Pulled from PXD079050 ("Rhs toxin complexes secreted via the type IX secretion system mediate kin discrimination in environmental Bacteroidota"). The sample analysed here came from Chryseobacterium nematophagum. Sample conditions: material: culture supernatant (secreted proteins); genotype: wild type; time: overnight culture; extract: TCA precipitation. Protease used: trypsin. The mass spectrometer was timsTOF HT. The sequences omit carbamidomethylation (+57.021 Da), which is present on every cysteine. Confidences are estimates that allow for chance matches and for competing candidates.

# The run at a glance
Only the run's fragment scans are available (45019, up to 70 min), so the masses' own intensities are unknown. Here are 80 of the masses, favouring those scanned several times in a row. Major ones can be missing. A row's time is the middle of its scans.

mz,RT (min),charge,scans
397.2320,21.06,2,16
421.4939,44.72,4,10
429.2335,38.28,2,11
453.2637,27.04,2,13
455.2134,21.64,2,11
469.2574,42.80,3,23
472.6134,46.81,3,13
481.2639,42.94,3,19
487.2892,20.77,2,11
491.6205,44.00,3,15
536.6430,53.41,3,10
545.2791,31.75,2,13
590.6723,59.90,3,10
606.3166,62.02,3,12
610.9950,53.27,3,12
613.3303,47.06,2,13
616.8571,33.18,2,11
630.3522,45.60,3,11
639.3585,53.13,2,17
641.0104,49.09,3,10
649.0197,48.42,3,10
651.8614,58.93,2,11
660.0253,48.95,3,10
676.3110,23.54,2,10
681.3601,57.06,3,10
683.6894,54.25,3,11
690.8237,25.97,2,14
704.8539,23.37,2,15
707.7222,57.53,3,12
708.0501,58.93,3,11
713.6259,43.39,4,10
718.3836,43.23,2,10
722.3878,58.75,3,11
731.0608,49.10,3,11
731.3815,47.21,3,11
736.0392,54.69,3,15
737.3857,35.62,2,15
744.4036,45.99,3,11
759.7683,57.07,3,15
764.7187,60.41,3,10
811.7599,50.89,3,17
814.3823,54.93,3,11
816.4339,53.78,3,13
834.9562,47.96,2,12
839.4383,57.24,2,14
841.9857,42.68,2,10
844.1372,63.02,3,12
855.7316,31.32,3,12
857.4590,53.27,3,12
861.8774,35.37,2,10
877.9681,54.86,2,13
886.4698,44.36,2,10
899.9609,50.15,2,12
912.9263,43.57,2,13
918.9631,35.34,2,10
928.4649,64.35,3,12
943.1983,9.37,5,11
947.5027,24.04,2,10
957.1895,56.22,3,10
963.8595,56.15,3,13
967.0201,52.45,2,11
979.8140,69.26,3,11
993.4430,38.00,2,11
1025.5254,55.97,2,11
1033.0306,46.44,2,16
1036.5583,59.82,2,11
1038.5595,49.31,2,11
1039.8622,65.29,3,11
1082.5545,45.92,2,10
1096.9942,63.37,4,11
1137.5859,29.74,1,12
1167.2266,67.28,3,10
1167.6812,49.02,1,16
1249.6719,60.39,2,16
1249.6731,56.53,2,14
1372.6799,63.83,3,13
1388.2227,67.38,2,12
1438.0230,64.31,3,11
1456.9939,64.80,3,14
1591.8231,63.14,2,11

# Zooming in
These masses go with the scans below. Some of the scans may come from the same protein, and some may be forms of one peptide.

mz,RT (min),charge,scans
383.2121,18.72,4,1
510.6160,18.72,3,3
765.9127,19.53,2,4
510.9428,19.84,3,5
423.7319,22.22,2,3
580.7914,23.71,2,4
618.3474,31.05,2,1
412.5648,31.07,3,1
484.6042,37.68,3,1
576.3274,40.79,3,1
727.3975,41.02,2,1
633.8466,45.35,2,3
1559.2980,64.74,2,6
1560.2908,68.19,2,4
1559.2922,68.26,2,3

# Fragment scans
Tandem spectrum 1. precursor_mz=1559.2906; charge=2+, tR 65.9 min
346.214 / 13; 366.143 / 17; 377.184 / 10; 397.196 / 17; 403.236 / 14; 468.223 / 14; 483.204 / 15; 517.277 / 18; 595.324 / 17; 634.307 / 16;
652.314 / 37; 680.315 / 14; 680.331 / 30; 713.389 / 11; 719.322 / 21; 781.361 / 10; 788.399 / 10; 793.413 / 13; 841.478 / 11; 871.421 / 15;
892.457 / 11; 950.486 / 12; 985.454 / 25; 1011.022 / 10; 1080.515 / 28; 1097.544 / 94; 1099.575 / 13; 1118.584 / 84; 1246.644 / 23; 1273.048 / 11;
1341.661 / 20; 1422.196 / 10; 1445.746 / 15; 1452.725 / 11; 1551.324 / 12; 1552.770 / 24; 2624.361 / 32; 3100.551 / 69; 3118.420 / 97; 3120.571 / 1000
Candidates, best first:
  AGFYGGVFANIPVASSFSVQPEVLYNGAGAK | 90%
Protein: PorT family protein (D1632_11095, A0A3M7LBI4)
Annotation:
1097.544  b11
1118.584  y11
652.314  b7
680.331  y7
1080.515  b11-NH3
1246.644  y12
517.277  y6
634.307  b7-H2O
403.236  y5
346.214  y4
793.413  y8
377.184  internal YGGV
781.361  b8-H2O
1011.022  y20++

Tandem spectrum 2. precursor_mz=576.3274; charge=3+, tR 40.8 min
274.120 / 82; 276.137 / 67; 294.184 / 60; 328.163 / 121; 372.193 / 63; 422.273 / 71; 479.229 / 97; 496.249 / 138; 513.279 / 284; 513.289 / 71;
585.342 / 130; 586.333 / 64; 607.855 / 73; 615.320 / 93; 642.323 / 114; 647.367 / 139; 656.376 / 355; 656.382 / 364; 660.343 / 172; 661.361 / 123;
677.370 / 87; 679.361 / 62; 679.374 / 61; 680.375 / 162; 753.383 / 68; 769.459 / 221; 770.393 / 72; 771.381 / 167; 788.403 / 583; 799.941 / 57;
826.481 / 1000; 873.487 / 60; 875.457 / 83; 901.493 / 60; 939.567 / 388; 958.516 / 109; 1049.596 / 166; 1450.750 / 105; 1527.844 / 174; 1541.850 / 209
Candidates, best first:
  GKNNVFQIGLAYKFK | 99%
Protein: PorT family protein (D1632_11095, A0A3M7LBI4)
Annotation:
826.481  y7
788.403  b7
939.567  y8
656.376  y5
513.279  b5
769.459  y6
1541.850  y13
660.343  b6
771.381  b7-NH3
496.249  b5-NH3
585.342  y4
328.163  internal NNV
642.323  b6-H2O
958.516  b9
607.855  y10++
770.393  b7-H2O
422.273  y3
294.184  y2
901.493  b8

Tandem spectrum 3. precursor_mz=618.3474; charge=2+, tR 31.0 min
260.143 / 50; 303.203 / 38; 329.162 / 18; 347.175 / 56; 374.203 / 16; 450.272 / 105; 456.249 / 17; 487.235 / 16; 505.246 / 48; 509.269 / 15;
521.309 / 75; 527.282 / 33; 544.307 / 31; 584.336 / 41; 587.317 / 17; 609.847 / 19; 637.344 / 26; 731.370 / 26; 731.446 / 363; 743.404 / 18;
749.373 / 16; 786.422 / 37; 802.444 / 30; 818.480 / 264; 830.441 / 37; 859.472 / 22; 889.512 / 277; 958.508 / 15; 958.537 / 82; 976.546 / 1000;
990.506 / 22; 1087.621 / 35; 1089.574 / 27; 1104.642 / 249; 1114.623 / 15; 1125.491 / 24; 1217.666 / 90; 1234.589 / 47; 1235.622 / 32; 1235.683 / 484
Candidates, best first:
  MKSASPIAFGVK | 99%
Protein: PorT family protein (D1632_11095, A0A3M7LBI4)
Annotation:
976.546  y10
1235.683  precursor
731.446  y7
889.512  y9
818.480  y8
1104.642  y11
450.272  y4
958.537  y10-H2O
521.309  y5
347.175  b3
260.143  b2
505.246  b5
303.203  y3
786.422  b8
1087.621  y11-NH3
544.307  y11-NH3++
1089.574  b11
990.506  b10
329.162  b3-H2O
487.235  b5-H2O
374.203  internal KSAS

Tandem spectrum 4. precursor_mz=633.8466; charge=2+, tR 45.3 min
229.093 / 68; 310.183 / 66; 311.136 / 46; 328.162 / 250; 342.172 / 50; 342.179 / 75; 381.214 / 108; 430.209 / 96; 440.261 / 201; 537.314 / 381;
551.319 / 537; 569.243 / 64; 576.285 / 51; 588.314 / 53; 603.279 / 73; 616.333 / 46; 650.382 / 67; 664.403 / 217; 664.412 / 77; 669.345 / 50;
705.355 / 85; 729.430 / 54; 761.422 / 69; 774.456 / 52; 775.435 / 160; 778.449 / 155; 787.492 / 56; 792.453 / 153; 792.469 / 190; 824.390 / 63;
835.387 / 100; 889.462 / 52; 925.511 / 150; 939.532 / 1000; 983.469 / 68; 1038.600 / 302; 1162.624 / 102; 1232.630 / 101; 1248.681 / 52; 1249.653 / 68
Candidates, best first:
  NNVFQIGLAYK | 99%
Protein: PorT family protein (D1632_11095, A0A3M7LBI4)
Annotation:
939.532  y8
551.319  y5
1038.600  y9
328.162  b3
664.403  y6
792.469  y7
775.435  y7-NH3
381.214  y3
229.093  b2
311.136  b3-NH3

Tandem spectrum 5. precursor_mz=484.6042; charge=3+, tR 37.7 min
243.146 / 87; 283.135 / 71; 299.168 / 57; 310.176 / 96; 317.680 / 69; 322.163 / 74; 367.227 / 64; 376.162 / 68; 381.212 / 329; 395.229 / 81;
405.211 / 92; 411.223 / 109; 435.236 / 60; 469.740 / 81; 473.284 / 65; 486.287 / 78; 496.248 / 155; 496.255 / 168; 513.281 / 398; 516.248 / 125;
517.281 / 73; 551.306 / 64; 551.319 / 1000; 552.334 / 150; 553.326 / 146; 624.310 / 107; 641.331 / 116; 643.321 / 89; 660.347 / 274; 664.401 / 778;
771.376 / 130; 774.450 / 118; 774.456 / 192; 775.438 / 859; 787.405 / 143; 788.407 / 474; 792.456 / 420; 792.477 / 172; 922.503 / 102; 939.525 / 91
Compared with scan 4, the neutral mass is about 185.11 Da heavier. Recurring here: that scan's y3, y5, y6, y7 and y8. Shifted by that mass: that scan's b3 to 513.281 (b5 here).
Candidates, best first:
  GKNNVFQIGLAYK | 99%
Protein: PorT family protein (D1632_11095, A0A3M7LBI4)
Annotation:
551.319  y5
775.438  y7-NH3
664.401  y6
788.407  b7
792.456  y7
513.281  b5
381.212  y3
660.347  b6
496.248  b5-NH3
771.376  b7-NH3
922.503  y8-NH3
310.176  y2
405.211  internal GLAY
939.525  y8
643.321  b6-NH3
243.146  internal KN
322.163  b6-NH3++
283.135  b3-NH3

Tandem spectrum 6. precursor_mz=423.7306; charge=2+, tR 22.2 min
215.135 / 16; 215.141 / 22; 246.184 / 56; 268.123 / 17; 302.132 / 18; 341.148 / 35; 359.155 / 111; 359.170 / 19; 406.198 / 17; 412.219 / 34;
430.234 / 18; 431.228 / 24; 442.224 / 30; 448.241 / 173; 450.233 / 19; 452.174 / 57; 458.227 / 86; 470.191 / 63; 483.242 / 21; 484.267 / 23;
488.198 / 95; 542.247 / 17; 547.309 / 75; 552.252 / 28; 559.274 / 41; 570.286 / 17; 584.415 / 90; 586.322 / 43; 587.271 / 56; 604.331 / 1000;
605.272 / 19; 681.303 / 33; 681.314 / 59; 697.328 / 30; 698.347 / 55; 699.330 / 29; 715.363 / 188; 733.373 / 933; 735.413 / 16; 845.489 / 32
Candidates, best first:
  IEGVSDVK | 99%
Protein: PorT family protein (D1632_11095, A0A3M7LBI4)
Annotation:
604.331  y6
733.373  y7
715.363  y7-H2O
448.241  y4
359.155  internal GVSD
547.309  y5
246.184  y2
586.322  y6-H2O
215.141  a2
430.234  y4-H2O

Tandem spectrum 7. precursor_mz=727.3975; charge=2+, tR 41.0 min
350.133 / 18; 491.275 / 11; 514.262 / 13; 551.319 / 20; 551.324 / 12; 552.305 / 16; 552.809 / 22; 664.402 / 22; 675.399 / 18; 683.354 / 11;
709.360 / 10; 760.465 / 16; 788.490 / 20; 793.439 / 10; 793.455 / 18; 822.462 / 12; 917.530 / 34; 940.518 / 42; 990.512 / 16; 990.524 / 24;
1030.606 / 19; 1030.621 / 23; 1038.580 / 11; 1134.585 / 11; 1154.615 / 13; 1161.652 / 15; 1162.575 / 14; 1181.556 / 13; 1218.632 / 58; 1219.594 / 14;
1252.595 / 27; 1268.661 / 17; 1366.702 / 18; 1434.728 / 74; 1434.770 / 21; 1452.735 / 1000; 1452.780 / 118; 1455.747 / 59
Candidates, best first:
  GKNN[Deamidated]VFQ[Deamidated]IGLAYK | 70%
  GKN[Deamidated]NVFQ[Deamidated]IGLAYK | 10%
Protein: PorT family protein (D1632_11095, A0A3M7LBI4), if the peptide is right
Annotation under the best match:
940.518  y8
664.402  y6
551.319  y5
1268.661  y11
514.262  b5
1154.615  y10
793.439  y7

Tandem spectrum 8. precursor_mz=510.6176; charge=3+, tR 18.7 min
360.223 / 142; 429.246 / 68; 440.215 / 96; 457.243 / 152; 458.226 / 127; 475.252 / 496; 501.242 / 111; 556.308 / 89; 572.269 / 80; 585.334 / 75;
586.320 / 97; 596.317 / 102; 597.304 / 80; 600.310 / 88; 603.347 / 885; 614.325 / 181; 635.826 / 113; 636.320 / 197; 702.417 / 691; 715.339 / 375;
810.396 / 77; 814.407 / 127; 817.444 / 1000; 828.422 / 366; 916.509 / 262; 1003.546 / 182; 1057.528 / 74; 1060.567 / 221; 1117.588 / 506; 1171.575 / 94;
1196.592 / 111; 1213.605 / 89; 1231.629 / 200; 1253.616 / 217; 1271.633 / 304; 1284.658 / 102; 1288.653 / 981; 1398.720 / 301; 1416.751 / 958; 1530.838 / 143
Candidates, best first:
  LKGNGGSVDVKDNVK | 99%
Protein: PorT family protein (D1632_11095, A0A3M7LBI4)
Annotation:
817.444  y7
1288.653  y13
1416.751  y14
603.347  y5
702.417  y6
1117.588  y11
475.252  y4
828.422  b9
1271.633  y13-NH3
916.509  y8
1060.567  y10
1231.629  y12
636.320  y13-NH3++
1003.546  y9
614.325  b7
457.243  y4-H2O
360.223  y3
458.226  y4-NH3
635.826  y13-H2O++
1284.658  b13
596.317  b7-H2O
586.320  y5-NH3
597.304  b7-NH3
585.334  y5-H2O

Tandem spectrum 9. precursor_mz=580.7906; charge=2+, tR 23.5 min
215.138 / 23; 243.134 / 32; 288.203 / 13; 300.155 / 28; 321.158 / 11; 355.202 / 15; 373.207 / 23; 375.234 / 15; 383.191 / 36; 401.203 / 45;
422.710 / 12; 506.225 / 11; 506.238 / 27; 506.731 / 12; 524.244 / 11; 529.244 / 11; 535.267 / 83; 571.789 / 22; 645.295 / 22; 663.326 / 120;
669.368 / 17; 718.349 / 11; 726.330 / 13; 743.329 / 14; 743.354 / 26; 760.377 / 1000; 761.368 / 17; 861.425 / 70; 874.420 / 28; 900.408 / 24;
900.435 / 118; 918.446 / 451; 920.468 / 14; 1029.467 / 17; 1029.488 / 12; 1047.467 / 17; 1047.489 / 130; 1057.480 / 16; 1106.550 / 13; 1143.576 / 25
Candidates, best first: no peptide assigned

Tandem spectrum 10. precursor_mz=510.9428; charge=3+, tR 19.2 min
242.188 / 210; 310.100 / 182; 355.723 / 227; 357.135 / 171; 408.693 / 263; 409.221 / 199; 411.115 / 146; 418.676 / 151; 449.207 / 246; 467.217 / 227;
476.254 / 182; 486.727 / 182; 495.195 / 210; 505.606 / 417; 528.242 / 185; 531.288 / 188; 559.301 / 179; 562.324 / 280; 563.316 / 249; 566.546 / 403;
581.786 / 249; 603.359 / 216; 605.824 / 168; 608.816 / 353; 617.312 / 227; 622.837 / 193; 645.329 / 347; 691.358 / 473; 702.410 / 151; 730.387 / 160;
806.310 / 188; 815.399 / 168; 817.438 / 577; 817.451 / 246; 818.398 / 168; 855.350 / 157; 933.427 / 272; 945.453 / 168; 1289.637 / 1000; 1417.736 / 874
Relative to scan 8, the neutral mass is about 0.98 Da heavier. The peaks in common include that scan's y6 and y7. Moved by the same mass: scan 8's y13 to 1289.637, y14 to 1417.736.
Candidates, best first:
  LKGN[Deamidated]GGSVDVKDNVK | 65%
Protein: PorT family protein (D1632_11095, A0A3M7LBI4), if the peptide is right
Annotation:
1289.637  y13
1417.736  y14
817.438  y7
645.329  y13++
242.188  b2
409.221  y7++
559.301  y11++
702.410  y6

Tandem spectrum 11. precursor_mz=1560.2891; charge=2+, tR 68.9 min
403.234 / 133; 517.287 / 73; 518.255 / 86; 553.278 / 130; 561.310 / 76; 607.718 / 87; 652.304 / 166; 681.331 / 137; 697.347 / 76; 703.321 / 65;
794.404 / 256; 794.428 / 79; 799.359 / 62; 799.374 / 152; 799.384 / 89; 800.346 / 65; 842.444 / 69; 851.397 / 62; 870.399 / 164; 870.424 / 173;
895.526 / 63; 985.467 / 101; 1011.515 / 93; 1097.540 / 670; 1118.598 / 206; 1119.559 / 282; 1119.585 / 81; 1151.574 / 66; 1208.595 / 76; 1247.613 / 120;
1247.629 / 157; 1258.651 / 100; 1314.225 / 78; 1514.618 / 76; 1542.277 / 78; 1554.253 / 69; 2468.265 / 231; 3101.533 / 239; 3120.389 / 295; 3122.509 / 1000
Candidates, best first:
  AGFYGGVFANIPVASSFSVQPEVLYN[Deamidated]GAGAK via the M+1 peak | 90%
Protein: PorT family protein (D1632_11095, A0A3M7LBI4)
Annotation:
1097.540  b11
1119.559  y11
794.404  y8
870.424  b9
652.304  b7
1247.629  y12
799.374  b8
681.331  y7
403.234  y5
1011.515  y20++
518.255  y6
1151.574  y23-H2O++

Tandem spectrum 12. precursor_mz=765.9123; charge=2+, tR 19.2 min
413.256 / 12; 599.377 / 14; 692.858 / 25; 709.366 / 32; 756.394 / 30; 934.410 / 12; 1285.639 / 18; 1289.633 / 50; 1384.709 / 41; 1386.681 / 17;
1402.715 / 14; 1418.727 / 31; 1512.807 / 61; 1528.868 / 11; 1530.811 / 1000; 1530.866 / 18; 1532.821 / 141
Candidates, best first:
  LKGNGGSVDVKDN[Deamidated]VK | 50%
  LKGN[Deamidated]GGSVDVKDNVK | 25%
Protein: PorT family protein (D1632_11095, A0A3M7LBI4), if the peptide is right
Annotation under the best match:
1530.811  precursor
1289.633  y13
1384.709  b14
709.366  y14++
692.858  b14++
1285.639  b13
413.256  b4

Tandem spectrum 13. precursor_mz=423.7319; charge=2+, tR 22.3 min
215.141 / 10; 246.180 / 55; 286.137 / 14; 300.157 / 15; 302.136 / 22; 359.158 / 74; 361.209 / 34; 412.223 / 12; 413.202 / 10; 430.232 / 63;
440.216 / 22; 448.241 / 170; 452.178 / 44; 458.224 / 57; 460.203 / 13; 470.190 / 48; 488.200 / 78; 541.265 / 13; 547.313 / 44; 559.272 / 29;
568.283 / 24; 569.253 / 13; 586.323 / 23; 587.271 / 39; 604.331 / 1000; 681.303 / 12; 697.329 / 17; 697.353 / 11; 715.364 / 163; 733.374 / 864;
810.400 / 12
Same precursor as scan 6 and at about the same time. The peaks in common include scan 6's y2, y4, y5, y6 and y7.
Candidates, best first:
  IEGVSDVK | 99%
Protein: PorT family protein (D1632_11095, A0A3M7LBI4)
Annotation:
604.331  y6
733.374  y7
448.241  y4
715.364  y7-H2O
359.158  internal GVSD
430.232  y4-H2O
246.180  y2
547.313  y5
361.209  y3
586.323  y6-H2O
302.136  internal VSD
300.157  b3
215.141  a2

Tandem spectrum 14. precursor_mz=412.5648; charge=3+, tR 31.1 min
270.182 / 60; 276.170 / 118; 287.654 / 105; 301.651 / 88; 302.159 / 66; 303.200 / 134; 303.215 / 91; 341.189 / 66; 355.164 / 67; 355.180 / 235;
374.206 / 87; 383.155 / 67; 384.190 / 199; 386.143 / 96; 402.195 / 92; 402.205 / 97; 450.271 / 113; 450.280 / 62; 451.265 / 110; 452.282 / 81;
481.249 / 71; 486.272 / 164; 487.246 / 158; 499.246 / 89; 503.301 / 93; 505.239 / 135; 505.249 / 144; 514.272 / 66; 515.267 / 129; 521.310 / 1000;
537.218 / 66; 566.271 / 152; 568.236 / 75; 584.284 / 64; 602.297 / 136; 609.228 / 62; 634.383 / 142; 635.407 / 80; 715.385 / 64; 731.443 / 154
The same neutral mass as scan 3, in a different charge state and at about the same time. The peaks in common include scan 3's b5, y3, y4, y5 and y7.
Candidates, best first:
  MKSASPIAFGVK | 90%
Protein: PorT family protein (D1632_11095, A0A3M7LBI4)
Annotation:
521.310  y5
486.272  internal PIAFG
487.246  b10-NH3++
731.443  y7
634.383  y6
602.297  b6
505.239  b5
303.200  y3
450.271  y4
301.651  b6++
584.284  b6-H2O
715.385  b7

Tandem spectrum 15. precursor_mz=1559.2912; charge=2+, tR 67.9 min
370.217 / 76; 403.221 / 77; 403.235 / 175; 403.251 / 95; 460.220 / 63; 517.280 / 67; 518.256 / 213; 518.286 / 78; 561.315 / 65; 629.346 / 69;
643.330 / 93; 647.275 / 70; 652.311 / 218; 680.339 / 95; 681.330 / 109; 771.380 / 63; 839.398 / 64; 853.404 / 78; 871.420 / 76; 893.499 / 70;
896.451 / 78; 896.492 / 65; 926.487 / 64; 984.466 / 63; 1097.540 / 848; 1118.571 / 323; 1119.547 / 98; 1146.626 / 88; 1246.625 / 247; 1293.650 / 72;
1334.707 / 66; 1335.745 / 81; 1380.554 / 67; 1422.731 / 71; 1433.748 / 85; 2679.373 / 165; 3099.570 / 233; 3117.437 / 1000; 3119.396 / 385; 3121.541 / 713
Same precursor as scan 1, but 2 min later. Recurring here: scan 1's b7, b11, y5, y6, y7, y11 and y12.
Candidates, best first:
  AGFYGGVFANIPVASSFSVQPEVLYNGAGAK | 90%
Protein: PorT family protein (D1632_11095, A0A3M7LBI4)
Annotation:
1097.540  b11
1118.571  y11
1246.625  y12
652.311  b7
403.235  y5
2679.373  y27
680.339  y7
1433.748  b15-H2O
1293.650  b13
517.280  y6
984.466  b10

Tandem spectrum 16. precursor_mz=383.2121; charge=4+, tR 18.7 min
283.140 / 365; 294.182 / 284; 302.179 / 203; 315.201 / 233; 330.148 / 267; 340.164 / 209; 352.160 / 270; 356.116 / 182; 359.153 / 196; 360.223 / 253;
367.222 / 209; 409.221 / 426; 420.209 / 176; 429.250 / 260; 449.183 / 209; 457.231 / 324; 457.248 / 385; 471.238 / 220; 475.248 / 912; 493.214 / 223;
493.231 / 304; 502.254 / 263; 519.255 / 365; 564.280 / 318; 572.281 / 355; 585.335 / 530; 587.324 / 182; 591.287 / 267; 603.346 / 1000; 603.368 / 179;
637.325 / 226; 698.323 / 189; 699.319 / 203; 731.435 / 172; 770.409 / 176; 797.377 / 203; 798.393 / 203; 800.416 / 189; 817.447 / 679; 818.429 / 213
The same neutral mass as scan 8, in a different charge state and at about the same time. Shared peaks include scan 8's y3, y4, y5 and y7.
Candidates, best first:
  LKGNGGSVDVKDNVK | 90%
Protein: PorT family protein (D1632_11095, A0A3M7LBI4)
Annotation:
603.346  y5
475.248  y4
817.447  y7
585.335  y5-H2O
409.221  y7++
457.248  y4-H2O
360.223  y3
302.179  y5++
359.153  internal GSVD
800.416  y7-NH3

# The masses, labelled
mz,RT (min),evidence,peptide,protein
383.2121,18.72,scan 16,LKGNGGSVDVKDNVK,PorT family protein (A0A3M7LBI4)
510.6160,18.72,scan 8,LKGNGGSVDVKDNVK,PorT family protein (A0A3M7LBI4)
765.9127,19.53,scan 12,LKGNGGSVDVKDN[Deamidated]VK (uncertain),"PorT family protein (A0A3M7LBI4), if the peptide is right"
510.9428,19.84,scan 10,LKGN[Deamidated]GGSVDVKDNVK (uncertain),"PorT family protein (A0A3M7LBI4), if the peptide is right"
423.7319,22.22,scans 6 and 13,IEGVSDVK,PorT family protein (A0A3M7LBI4)
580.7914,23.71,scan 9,not assigned,-
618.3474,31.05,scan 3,MKSASPIAFGVK,PorT family protein (A0A3M7LBI4)
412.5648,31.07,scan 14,MKSASPIAFGVK,PorT family protein (A0A3M7LBI4)
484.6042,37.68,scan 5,GKNNVFQIGLAYK,PorT family protein (A0A3M7LBI4)
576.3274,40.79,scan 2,GKNNVFQIGLAYKFK,PorT family protein (A0A3M7LBI4)
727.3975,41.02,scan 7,GKNN[Deamidated]VFQ[Deamidated]IGLAYK (uncertain),"PorT family protein (A0A3M7LBI4), if the peptide is right"
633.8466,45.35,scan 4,NNVFQIGLAYK,PorT family protein (A0A3M7LBI4)
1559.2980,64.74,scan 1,AGFYGGVFANIPVASSFSVQPEVLYNGAGAK,PorT family protein (A0A3M7LBI4)
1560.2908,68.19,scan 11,AGFYGGVFANIPVASSFSVQPEVLYN[Deamidated]GAGAK via the M+1 peak,PorT family protein (A0A3M7LBI4)
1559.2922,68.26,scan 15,AGFYGGVFANIPVASSFSVQPEVLYNGAGAK,PorT family protein (A0A3M7LBI4)

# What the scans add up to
- Scans 1, 2, 3, 4, 5, 6, 8, 11, 13, 14, 15 and 16: 7 peptides of PorT family protein (D1632_11095, A0A3M7LBI4). These scans cover residues 26-37, 54-92, 128-142 and 184-198 of its 198 residues. Scans 7, 10 and 12 may belong here too.